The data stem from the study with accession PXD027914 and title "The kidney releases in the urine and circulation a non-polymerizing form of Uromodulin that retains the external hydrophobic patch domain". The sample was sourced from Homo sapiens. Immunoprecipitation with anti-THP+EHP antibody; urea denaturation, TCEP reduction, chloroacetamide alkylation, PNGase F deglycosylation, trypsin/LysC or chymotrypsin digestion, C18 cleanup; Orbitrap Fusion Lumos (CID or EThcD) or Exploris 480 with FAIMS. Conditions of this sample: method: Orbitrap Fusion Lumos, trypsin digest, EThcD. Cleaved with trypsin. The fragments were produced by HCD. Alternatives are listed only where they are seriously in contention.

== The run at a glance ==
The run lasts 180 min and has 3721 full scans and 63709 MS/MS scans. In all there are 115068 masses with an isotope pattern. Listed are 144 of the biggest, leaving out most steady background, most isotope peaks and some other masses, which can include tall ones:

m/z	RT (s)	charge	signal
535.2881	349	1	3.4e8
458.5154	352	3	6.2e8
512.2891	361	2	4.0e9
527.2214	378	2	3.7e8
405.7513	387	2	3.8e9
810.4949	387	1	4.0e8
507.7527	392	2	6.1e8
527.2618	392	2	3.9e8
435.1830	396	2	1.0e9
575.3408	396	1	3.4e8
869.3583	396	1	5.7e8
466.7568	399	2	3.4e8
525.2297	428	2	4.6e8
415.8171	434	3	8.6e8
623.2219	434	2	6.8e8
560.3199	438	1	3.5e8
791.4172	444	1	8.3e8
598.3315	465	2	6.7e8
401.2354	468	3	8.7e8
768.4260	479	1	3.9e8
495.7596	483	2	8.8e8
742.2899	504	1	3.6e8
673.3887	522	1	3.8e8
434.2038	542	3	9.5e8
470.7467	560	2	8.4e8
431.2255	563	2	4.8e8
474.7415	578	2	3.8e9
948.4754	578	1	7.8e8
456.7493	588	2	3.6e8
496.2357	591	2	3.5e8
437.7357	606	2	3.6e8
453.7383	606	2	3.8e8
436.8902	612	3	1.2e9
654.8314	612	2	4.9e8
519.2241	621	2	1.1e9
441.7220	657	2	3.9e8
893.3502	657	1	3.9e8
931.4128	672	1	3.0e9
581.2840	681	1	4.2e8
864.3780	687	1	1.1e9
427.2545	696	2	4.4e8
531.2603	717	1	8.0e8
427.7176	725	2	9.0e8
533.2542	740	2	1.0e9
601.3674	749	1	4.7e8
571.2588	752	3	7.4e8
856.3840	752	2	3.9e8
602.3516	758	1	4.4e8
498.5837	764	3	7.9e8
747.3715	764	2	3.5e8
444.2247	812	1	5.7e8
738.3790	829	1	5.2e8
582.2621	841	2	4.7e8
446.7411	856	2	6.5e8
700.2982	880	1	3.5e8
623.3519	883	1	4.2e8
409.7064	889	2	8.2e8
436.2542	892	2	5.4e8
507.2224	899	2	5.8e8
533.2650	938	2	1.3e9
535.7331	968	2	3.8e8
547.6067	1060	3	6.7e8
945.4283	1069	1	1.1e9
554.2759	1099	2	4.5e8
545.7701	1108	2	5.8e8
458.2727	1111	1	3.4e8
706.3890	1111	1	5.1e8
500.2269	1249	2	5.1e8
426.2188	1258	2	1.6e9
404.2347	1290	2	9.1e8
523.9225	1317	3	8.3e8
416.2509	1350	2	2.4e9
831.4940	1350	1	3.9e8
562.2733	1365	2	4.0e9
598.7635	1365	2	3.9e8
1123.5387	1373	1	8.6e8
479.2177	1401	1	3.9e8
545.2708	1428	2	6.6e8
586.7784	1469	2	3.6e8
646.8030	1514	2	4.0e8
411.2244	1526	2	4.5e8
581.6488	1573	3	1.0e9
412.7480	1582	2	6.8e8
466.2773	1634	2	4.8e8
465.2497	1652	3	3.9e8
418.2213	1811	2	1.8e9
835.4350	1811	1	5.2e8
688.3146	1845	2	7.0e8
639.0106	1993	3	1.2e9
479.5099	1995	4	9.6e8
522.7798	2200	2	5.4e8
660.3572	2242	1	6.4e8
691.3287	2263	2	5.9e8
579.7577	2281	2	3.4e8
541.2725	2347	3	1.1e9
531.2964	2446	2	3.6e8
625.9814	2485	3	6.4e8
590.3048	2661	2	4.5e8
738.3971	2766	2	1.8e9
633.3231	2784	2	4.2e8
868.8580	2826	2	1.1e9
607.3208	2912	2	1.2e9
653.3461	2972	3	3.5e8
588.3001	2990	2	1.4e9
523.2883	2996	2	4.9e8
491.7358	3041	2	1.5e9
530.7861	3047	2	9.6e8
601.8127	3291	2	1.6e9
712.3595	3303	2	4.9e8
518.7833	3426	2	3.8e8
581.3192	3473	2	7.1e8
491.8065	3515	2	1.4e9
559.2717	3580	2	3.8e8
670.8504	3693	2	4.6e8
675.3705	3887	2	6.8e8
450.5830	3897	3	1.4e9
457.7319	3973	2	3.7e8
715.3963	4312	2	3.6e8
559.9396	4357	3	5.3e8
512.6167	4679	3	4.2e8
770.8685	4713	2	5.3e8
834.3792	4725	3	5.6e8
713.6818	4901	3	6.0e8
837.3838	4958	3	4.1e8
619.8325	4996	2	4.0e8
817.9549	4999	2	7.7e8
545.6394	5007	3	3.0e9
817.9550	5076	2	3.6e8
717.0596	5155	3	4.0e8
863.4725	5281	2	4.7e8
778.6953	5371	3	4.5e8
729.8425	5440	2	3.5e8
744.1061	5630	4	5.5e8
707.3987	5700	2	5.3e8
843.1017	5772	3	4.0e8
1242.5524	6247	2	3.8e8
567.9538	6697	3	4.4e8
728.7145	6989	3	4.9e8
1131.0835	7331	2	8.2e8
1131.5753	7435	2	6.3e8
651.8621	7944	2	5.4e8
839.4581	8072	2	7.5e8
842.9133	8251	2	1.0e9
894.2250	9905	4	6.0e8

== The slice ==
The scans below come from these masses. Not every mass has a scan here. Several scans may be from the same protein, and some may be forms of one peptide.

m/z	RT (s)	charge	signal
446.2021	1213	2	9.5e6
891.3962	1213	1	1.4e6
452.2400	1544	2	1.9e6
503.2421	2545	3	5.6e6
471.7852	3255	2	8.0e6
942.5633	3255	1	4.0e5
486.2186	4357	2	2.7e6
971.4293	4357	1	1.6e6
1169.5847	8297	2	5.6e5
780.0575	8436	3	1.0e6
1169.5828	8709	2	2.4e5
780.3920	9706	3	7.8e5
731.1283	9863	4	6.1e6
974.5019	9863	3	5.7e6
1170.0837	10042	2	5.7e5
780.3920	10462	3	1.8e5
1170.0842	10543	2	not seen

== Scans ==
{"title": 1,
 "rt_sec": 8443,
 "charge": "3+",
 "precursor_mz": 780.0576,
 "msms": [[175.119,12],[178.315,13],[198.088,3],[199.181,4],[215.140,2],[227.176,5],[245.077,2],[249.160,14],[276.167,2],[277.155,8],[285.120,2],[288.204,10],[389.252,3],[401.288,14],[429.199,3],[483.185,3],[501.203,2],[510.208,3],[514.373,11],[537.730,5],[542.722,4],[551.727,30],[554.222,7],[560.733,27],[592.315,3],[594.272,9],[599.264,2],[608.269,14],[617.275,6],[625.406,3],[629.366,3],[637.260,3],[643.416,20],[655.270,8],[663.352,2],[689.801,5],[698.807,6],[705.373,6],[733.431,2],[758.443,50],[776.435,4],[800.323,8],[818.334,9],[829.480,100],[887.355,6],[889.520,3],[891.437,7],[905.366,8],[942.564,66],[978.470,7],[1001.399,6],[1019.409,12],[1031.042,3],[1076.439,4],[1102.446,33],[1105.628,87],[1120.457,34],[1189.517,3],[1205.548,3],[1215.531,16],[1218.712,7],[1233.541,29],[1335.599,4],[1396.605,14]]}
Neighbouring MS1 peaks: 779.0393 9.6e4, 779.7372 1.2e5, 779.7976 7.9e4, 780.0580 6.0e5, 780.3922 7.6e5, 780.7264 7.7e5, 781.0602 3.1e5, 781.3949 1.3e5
Peptide call: N[+0.9840]ETHATYSNTLYLADEIIIR - almost certain
Source protein: Uromodulin (UMOD, P07911)
Fragment ions:
- 175.119: y_1
- 288.204: y_2
- 401.288: y_3
- 514.373: y_4
- 643.416: y_5
- 758.443: y_6
- 829.480: y_7
- 942.564: y_8
- 1105.628: y_9
- 1218.712: y_10
- 245.077: b_2
- 483.185: b_4
- 554.222: b_5
- 655.270: b_6
- 818.334: b_7
- 905.366: b_8
- 1019.409: b_9
- 510.208: b_9++
- 1120.457: b_10
- 560.733: b_10++
- 1233.541: b_11
- 617.275: b_11++
- 1396.605: b_12
- 698.807: b_12++
- 625.406: y_5-H2O
- 637.260: b_6-H2O
- 800.323: b_7-H2O
- 887.355: b_8-H2O
- 1001.399: b_9-H2O
- 501.203: b_9-H2O++
- 1102.446: b_10-H2O
- 551.727: b_10-H2O++
- 1215.531: b_11-H2O
- 608.269: b_11-H2O++
- 689.801: b_12-H2O++
- 1205.548: a_11
- 199.181: internal II-CO
- 215.140: internal TL
- 227.176: internal II
- 249.160: internal LY-CO
- 277.155: internal LY
- 429.199: internal LADE

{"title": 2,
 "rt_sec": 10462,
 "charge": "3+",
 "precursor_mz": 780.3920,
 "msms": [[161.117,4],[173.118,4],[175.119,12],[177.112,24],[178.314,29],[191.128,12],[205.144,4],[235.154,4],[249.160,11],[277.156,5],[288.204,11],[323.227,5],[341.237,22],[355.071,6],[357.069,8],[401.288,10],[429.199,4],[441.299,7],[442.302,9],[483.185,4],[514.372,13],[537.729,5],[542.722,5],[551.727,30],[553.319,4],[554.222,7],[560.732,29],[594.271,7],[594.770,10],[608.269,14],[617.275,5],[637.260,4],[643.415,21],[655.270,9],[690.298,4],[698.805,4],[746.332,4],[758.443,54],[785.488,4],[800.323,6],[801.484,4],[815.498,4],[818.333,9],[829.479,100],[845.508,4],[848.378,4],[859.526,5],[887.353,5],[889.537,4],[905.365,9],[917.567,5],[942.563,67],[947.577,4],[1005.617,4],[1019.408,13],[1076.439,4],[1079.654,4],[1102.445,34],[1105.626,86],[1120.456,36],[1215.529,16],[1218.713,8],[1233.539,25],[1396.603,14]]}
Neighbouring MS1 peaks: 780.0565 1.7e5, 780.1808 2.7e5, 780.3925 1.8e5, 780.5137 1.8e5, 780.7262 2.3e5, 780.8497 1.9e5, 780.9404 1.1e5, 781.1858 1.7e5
Peptide call: N[+0.9840]ETHATYSNTLYLADEIIIR via the M+1 peak - highly likely
Source protein: Uromodulin (UMOD, P07911)
Fragment ions:
- 175.119: y_1
- 288.204: y_2
- 401.288: y_3
- 514.372: y_4
- 643.415: y_5
- 758.443: y_6
- 829.479: y_7
- 942.563: y_8
- 1105.626: y_9
- 553.319: y_9++
- 1218.713: y_10
- 483.185: b_4
- 554.222: b_5
- 655.270: b_6
- 818.333: b_7
- 905.365: b_8
- 1019.408: b_9
- 1120.456: b_10
- 560.732: b_10++
- 1233.539: b_11
- 617.275: b_11++
- 1396.603: b_12
- 698.805: b_12++
- 848.378: b_15++
- 637.260: b_6-H2O
- 800.323: b_7-H2O
- 887.353: b_8-H2O
- 1102.445: b_10-H2O
- 551.727: b_10-H2O++
- 1215.529: b_11-H2O
- 608.269: b_11-H2O++
- 690.298: b_12-NH3++
- 249.160: internal LY-CO
- 277.156: internal LY
- 429.199: internal LADE

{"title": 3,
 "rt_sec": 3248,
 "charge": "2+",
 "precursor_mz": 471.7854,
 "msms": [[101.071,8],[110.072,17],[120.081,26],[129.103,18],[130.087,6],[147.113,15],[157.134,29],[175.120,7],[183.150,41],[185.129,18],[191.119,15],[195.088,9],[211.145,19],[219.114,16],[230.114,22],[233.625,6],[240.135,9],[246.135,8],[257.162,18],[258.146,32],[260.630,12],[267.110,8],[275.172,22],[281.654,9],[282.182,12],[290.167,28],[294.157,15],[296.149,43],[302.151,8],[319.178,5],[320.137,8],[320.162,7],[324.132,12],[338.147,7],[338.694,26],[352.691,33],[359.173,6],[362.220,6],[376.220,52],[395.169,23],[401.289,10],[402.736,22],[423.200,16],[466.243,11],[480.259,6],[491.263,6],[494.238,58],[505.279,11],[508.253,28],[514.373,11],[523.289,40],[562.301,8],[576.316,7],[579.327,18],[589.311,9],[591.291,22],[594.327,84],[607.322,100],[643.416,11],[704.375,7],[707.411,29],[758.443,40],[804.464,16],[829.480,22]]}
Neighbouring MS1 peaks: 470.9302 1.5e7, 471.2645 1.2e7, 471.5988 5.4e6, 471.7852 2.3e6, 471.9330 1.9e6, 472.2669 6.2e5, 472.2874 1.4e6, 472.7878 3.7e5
Compared with scan 1, this peptide measures about 1395.59 Da lighter. Recurring here: that scan's y_1, y_3, y_4, y_5, y_6 and y_7.
Peptide call: LADEIIIR - highly likely
Source protein: Uromodulin (UMOD, P07911)
Fragment ions:
- 175.120: y_1
- 401.289: y_3
- 514.373: y_4
- 643.416: y_5
- 758.443: y_6
- 829.480: y_7
- 185.129: b_2
- 157.134: a_2

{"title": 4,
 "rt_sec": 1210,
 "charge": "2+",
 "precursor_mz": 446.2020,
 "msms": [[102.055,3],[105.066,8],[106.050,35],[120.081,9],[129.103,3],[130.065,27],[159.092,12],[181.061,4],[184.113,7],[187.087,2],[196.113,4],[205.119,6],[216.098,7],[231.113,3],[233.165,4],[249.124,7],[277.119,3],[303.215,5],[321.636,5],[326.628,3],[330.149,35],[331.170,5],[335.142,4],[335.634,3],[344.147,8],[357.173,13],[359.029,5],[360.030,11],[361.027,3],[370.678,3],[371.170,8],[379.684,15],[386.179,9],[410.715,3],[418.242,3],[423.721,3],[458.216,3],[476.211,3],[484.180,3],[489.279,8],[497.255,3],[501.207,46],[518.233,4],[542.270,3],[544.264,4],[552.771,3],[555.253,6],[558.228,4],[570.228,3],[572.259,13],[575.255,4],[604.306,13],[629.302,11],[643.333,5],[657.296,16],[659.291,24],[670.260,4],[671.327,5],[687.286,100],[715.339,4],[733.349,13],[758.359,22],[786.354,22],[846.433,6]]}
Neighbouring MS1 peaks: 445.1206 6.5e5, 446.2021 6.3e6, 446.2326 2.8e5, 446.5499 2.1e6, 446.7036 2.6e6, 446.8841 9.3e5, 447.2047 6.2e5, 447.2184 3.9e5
Peptide call: DNRDWVS - highly likely
Source protein: Uromodulin (UMOD, P07911)
Fragment ions:
- 106.050: y_1
- 205.119: y_2
- 386.179: b_3
- 501.207: b_4
- 687.286: b_5
- 344.147: b_5++
- 786.354: b_6
- 758.359: y_6-H2O
- 379.684: y_6-H2O++
- 484.180: b_4-NH3
- 670.260: b_5-NH3
- 335.142: b_5-H2O++
- 335.634: b_5-NH3++
- 659.291: a_5
- 458.216: internal RDW
- 572.259: internal NRDW
- 159.092: imm W

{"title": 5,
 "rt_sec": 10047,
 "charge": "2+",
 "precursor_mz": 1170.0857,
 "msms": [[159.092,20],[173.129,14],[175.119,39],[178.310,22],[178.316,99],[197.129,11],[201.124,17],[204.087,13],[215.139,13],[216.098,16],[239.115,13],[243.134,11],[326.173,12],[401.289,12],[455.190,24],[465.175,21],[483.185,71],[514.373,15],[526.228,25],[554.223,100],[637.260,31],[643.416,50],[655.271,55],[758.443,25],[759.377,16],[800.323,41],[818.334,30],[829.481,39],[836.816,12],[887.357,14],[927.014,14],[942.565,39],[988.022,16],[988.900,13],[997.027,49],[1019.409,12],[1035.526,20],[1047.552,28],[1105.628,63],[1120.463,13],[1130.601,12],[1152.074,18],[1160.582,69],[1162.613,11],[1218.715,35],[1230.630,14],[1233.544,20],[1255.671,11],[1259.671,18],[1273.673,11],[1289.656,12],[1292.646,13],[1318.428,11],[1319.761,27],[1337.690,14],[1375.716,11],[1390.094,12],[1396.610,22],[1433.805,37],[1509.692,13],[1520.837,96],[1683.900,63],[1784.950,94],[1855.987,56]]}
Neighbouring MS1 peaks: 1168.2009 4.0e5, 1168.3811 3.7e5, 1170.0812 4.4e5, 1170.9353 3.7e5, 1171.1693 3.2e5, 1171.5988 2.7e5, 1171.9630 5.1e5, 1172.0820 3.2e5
Peptide call: N[+0.9840]ETHATYSNTLYLADEIIIR via the M+1 peak - highly likely
Source protein: Uromodulin (UMOD, P07911)
Fragment ions:
- 175.119: y_1
- 401.289: y_3
- 514.373: y_4
- 643.416: y_5
- 758.443: y_6
- 829.481: y_7
- 942.565: y_8
- 1105.628: y_9
- 1218.715: y_10
- 1319.761: y_11
- 1433.805: y_12
- 1520.837: y_13
- 1683.900: y_14
- 1784.950: y_15
- 1855.987: y_16
- 997.027: y_17++
- 1047.552: y_18++
- 483.185: b_4
- 554.223: b_5
- 655.271: b_6
- 818.334: b_7
- 1019.409: b_9
- 1120.463: b_10
- 1233.544: b_11
- 1396.610: b_12
- 1509.692: b_13
- 988.022: y_17-H2O++
- 465.175: b_4-H2O
- 637.260: b_6-H2O
- 800.323: b_7-H2O
- 887.357: b_8-H2O
- 455.190: a_4
- 526.228: a_5
- 1160.582: parent-H2O++
- 197.129: internal TL-H2O
- 215.139: internal TL
- 216.098: internal NT
- 239.115: internal TH
- 243.134: internal EI

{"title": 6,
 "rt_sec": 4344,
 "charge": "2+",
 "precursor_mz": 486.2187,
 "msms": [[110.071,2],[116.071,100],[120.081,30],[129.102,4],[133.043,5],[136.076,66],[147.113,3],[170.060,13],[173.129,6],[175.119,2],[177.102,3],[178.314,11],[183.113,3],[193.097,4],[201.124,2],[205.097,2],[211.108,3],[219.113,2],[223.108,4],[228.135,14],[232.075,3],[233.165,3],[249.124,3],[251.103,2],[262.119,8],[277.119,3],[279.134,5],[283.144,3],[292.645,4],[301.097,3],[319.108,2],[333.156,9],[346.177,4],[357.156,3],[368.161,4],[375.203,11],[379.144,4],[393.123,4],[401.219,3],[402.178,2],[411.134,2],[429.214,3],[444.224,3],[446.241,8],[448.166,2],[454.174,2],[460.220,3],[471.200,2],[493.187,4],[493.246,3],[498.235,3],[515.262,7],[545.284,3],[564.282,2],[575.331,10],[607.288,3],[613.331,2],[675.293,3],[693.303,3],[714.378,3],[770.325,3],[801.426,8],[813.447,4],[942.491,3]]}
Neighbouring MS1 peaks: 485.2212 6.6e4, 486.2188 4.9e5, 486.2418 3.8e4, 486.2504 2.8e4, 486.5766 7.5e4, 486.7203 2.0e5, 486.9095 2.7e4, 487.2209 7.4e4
Peptide call: INFAC[+57.0215]SYP - highly likely
Source protein: Uromodulin (UMOD, P07911)
Fragment ions:
- 116.071: y_1
- 279.134: y_2
- 228.135: b_2
- 375.203: b_3
- 446.241: b_4
- 693.303: b_6
- 211.108: b_2-NH3
- 429.214: b_4-NH3
- 675.293: b_6-H2O
- 219.113: internal FA
- 223.108: internal SY-CO
- 232.075: internal AC[+57.0215]
- 251.103: internal SY
- 262.119: internal NF
- 301.097: internal AC[+57.0215]S-H2O
- 319.108: internal AC[+57.0215]S
- 333.156: internal NFA
- 379.144: internal FAC[+57.0215]
- 393.123: internal C[+57.0215]SY-H2O
- 411.134: internal C[+57.0215]SY
- 493.187: internal NFAC[+57.0215]
- 120.081: imm F
- 133.043: imm C(cam)
- 136.076: imm Y

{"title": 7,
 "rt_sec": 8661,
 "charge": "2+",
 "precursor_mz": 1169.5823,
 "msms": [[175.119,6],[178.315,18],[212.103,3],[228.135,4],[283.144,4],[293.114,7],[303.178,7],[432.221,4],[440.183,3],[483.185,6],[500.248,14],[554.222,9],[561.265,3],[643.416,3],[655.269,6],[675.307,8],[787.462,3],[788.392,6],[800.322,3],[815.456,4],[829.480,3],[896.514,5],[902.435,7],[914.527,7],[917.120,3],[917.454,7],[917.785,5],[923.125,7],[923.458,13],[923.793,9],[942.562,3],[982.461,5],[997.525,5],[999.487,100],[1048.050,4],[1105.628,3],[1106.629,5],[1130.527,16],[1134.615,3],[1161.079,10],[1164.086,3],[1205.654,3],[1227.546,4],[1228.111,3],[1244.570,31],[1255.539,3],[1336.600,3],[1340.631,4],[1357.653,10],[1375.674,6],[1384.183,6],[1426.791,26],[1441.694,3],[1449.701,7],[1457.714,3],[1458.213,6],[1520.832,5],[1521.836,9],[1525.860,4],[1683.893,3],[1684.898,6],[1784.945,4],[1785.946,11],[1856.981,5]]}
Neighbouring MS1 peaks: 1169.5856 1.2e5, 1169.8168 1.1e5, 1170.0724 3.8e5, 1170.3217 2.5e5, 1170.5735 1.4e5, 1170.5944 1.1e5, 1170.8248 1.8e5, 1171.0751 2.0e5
Peptide call: N[+0.9840]ETHATYSNTLYLADEIIIR - about even
Source protein: Uromodulin (UMOD, P07911), if the peptide is right
Fragment ions:
- 175.119: y_1
- 643.416: y_5
- 829.480: y_7
- 942.562: y_8
- 1105.628: y_9
- 1520.832: y_13
- 1683.893: y_14
- 1784.945: y_15
- 483.185: b_4
- 554.222: b_5
- 655.269: b_6
- 800.322: b_7-H2O
- 1161.079: parent-NH3++

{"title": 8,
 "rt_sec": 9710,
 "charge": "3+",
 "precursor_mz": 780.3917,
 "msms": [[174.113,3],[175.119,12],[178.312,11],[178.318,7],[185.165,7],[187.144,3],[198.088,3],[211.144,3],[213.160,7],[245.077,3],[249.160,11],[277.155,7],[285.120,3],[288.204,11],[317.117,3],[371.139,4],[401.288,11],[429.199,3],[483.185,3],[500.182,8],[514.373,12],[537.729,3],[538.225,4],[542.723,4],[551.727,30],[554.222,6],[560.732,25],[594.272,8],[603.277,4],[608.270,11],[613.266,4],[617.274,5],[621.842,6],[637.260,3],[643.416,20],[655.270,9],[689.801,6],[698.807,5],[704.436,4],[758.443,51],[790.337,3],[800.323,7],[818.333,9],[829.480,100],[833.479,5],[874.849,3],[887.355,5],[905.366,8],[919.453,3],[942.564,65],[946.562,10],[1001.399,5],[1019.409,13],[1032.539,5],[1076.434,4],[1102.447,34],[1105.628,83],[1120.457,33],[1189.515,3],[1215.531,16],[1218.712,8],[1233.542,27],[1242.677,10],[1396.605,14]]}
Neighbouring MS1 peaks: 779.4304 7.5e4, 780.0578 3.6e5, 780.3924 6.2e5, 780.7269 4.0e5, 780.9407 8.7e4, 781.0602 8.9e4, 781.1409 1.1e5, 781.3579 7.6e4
Peptide call: N[+0.9840]ETHATYSNTLYLADEIIIR via the M+1 peak - highly likely
Source protein: Uromodulin (UMOD, P07911)
Fragment ions:
- 175.119: y_1
- 288.204: y_2
- 401.288: y_3
- 514.373: y_4
- 643.416: y_5
- 758.443: y_6
- 829.480: y_7
- 942.564: y_8
- 1105.628: y_9
- 1218.712: y_10
- 245.077: b_2
- 483.185: b_4
- 554.222: b_5
- 655.270: b_6
- 818.333: b_7
- 905.366: b_8
- 1019.409: b_9
- 1120.457: b_10
- 560.732: b_10++
- 1233.542: b_11
- 617.274: b_11++
- 1396.605: b_12
- 698.807: b_12++
- 637.260: b_6-H2O
- 800.323: b_7-H2O
- 887.355: b_8-H2O
- 1001.399: b_9-H2O
- 1102.447: b_10-H2O
- 551.727: b_10-H2O++
- 1215.531: b_11-H2O
- 608.270: b_11-H2O++
- 689.801: b_12-H2O++
- 790.337: a_7
- 249.160: internal LY-CO
- 277.155: internal LY
- 429.199: internal LADE

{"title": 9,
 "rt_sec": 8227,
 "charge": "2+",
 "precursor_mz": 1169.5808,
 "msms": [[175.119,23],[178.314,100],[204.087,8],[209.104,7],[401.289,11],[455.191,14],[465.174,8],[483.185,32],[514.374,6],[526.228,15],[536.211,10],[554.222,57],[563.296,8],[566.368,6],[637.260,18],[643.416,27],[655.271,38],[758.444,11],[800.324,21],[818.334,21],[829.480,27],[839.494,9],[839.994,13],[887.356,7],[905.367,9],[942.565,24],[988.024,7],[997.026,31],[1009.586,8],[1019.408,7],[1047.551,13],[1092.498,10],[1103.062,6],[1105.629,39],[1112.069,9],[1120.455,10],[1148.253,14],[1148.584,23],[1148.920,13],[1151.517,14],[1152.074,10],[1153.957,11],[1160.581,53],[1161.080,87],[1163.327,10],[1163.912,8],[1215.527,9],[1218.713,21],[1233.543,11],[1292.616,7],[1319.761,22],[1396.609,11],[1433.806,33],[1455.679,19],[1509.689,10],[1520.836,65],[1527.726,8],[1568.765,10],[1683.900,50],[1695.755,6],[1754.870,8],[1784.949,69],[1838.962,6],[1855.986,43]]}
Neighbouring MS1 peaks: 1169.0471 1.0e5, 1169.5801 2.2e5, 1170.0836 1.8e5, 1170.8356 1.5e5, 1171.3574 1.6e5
Same neutral mass as scan 1, at another charge, but 4 min earlier. Shared peaks include that scan's y_3, y_4, y_5, y_6, y_7, y_8, y_9 and y_10.
Peptide call: N[+0.9840]ETHATYSNTLYLADEIIIR - almost certain
Source protein: Uromodulin (UMOD, P07911)
Fragment ions:
- 175.119: y_1
- 401.289: y_3
- 514.374: y_4
- 643.416: y_5
- 758.444: y_6
- 829.480: y_7
- 942.565: y_8
- 1105.629: y_9
- 1218.713: y_10
- 1319.761: y_11
- 1433.806: y_12
- 1520.836: y_13
- 1683.900: y_14
- 1784.949: y_15
- 1855.986: y_16
- 997.026: y_17++
- 1047.551: y_18++
- 1112.069: y_19++
- 483.185: b_4
- 554.222: b_5
- 655.271: b_6
- 818.334: b_7
- 905.367: b_8
- 1019.408: b_9
- 1120.455: b_10
- 1233.543: b_11
- 1396.609: b_12
- 1509.689: b_13
- 1695.755: b_15
- 1838.962: y_16-NH3
- 988.024: y_17-H2O++
- 1103.062: y_19-H2O++
- 465.174: b_4-H2O
- 536.211: b_5-H2O
- 637.260: b_6-H2O
- 800.324: b_7-H2O
- 887.356: b_8-H2O
- 1215.527: b_11-H2O
- 455.191: a_4
- 526.228: a_5
- 1160.581: parent-H2O++
- 1161.080: parent-NH3++
- 209.104: internal HA

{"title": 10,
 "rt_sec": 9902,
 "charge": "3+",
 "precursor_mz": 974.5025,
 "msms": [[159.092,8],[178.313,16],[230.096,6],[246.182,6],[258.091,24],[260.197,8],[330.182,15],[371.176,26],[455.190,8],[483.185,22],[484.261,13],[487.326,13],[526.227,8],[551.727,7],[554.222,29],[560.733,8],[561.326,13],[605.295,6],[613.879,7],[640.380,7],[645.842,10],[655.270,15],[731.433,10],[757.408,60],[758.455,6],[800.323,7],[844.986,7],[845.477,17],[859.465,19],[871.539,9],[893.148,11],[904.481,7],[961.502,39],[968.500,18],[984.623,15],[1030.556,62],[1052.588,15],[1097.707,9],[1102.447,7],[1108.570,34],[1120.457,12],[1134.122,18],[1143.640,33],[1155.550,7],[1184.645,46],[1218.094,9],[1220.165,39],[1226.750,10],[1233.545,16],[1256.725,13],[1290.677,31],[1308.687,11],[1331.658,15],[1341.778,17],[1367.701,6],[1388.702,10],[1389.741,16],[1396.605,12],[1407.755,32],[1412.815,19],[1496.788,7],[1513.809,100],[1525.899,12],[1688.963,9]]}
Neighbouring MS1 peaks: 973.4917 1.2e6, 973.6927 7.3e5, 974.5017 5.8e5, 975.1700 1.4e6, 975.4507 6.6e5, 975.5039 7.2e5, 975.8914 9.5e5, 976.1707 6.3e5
Relative to scan 1, the neutral mass is about 583.33 Da heavier. The peaks in common include scan 1's b_4, b_5, b_6, b_10, b_10++, b_11 and b_12. Shifted by that mass: that scan's y_1 to 758.455 (y_6 here), y_2 to 871.539 (y_7 here), y_3 to 984.623 (y_8 here), y_4 to 1097.707 (y_9 here), y_5 to 1226.750 (y_10 here).
Peptide call: N[+0.9840]ETHATYSNTLYLADEIIIRDLNIK - highly likely
Source protein: Uromodulin (UMOD, P07911)
Fragment ions:
- 260.197: y_2
- 487.326: y_4
- 758.455: y_6
- 871.539: y_7
- 984.623: y_8
- 1097.707: y_9
- 1226.750: y_10
- 613.879: y_10++
- 1341.778: y_11
- 1412.815: y_12
- 1525.899: y_13
- 1688.963: y_14
- 844.986: y_14++
- 1052.588: y_18++
- 1134.122: y_19++
- 1184.645: y_20++
- 1220.165: y_21++
- 859.465: y_22+++
- 893.148: y_23+++
- 483.185: b_4
- 554.222: b_5
- 655.270: b_6
- 1120.457: b_10
- 560.733: b_10++
- 1233.545: b_11
- 1396.605: b_12
- 1218.094: b_21++
- 1331.658: b_23++
- 800.323: b_7-H2O
- 1102.447: b_10-H2O
- 551.727: b_10-H2O++
- 455.190: a_4
- 526.227: a_5
- 968.500: parent-H2O+++

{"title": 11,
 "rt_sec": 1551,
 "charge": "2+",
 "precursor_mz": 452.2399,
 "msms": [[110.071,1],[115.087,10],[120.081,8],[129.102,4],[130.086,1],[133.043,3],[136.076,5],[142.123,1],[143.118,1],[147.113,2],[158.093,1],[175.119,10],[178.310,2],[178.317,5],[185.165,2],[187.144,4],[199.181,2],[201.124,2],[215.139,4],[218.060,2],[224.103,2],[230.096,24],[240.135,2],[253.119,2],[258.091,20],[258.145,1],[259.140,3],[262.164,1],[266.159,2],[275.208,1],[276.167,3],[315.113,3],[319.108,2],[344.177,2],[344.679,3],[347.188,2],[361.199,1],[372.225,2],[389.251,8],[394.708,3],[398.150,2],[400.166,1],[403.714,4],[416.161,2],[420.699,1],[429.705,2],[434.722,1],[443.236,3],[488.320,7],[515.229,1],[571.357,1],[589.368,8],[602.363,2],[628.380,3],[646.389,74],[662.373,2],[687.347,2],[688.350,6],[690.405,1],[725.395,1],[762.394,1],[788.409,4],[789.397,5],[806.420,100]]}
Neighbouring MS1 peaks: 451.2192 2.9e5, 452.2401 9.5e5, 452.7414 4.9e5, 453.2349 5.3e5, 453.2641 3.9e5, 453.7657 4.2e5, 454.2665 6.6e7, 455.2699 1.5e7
Peptide call: PC[+57.0215]GTVLTR - almost certain
Source protein: Uromodulin (UMOD, P07911)
Fragment ions:
- 175.119: y_1
- 276.167: y_2
- 389.251: y_3
- 488.320: y_4
- 589.368: y_5
- 646.389: y_6
- 806.420: y_7
- 403.714: y_7++
- 258.091: b_2
- 315.113: b_3
- 416.161: b_4
- 515.229: b_5
- 158.093: y_1-NH3
- 259.140: y_2-NH3
- 372.225: y_3-NH3
- 571.357: y_5-H2O
- 628.380: y_6-H2O
- 788.409: y_7-H2O
- 789.397: y_7-NH3
- 394.708: y_7-H2O++
- 398.150: b_4-H2O
- 230.096: a_2
- 443.236: parent-H2O++
- 187.144: internal LT-CO
- 201.124: internal TV
- 215.139: internal LT
- 218.060: internal C[+57.0215]G
- 240.135: internal GTV-H2O
- 258.145: internal GTV
- 319.108: internal C[+57.0215]GT
- 133.043: imm C(cam)

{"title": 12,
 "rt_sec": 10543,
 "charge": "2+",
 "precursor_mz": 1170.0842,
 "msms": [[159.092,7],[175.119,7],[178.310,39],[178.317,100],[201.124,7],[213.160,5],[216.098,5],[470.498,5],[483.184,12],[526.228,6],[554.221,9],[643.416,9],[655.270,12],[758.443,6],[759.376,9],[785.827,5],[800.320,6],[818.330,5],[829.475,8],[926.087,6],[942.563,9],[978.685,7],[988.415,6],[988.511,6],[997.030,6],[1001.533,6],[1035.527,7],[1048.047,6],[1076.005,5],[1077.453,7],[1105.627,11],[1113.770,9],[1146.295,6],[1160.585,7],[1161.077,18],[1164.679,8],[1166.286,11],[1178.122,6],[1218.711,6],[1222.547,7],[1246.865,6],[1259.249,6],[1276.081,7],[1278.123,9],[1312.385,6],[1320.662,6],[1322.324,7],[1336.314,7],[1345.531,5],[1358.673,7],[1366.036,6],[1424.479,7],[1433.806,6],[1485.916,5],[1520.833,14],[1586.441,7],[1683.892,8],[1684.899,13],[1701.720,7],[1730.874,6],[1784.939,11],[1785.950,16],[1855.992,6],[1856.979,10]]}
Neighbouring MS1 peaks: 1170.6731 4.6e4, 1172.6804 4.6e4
Peptide call: N[+0.9840]ETHATYSNTLYLADEIIIR via the M+1 peak - highly likely
Source protein: Uromodulin (UMOD, P07911)
Fragment ions:
- 175.119: y_1
- 643.416: y_5
- 758.443: y_6
- 829.475: y_7
- 942.563: y_8
- 1105.627: y_9
- 1218.711: y_10
- 1433.806: y_12
- 1520.833: y_13
- 1683.892: y_14
- 1784.939: y_15
- 1855.992: y_16
- 997.030: y_17++
- 483.184: b_4
- 554.221: b_5
- 655.270: b_6
- 818.330: b_7
- 988.511: y_17-NH3++
- 800.320: b_7-H2O
- 526.228: a_5
- 1160.585: parent-H2O++
- 1161.077: parent-NH3++
- 1684.899: y_14 iso1
- 1785.950: y_15 iso1

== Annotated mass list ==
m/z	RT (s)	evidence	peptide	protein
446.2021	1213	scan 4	DNRDWVS	UMOD
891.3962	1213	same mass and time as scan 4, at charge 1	DNRDWVS	UMOD
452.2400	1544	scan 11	PC[+57.0215]GTVLTR	UMOD
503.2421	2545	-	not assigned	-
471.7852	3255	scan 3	LADEIIIR	UMOD
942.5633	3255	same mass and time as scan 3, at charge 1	LADEIIIR	UMOD
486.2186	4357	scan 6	INFAC[+57.0215]SYP	UMOD
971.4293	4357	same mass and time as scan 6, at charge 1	INFAC[+57.0215]SYP	UMOD
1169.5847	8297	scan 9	N[+0.9840]ETHATYSNTLYLADEIIIR	UMOD
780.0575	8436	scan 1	N[+0.9840]ETHATYSNTLYLADEIIIR	UMOD
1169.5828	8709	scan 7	N[+0.9840]ETHATYSNTLYLADEIIIR (only a guess)	UMOD, if the peptide is right
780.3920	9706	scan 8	N[+0.9840]ETHATYSNTLYLADEIIIR via the M+1 peak	UMOD
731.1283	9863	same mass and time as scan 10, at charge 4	N[+0.9840]ETHATYSNTLYLADEIIIRDLNIK	UMOD
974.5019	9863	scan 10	N[+0.9840]ETHATYSNTLYLADEIIIRDLNIK	UMOD
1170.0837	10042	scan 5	N[+0.9840]ETHATYSNTLYLADEIIIR via the M+1 peak	UMOD
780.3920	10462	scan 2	N[+0.9840]ETHATYSNTLYLADEIIIR via the M+1 peak	UMOD
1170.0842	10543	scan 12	N[+0.9840]ETHATYSNTLYLADEIIIR via the M+1 peak	UMOD

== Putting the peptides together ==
- Scans 1, 2, 3, 4, 5, 6, 8, 9, 10, 11 and 12: 6 peptides of Uromodulin (UMOD, P07911). These scans cover residues 373-379 and 388-428 of its 640 residues. Scan 7 may belong here too.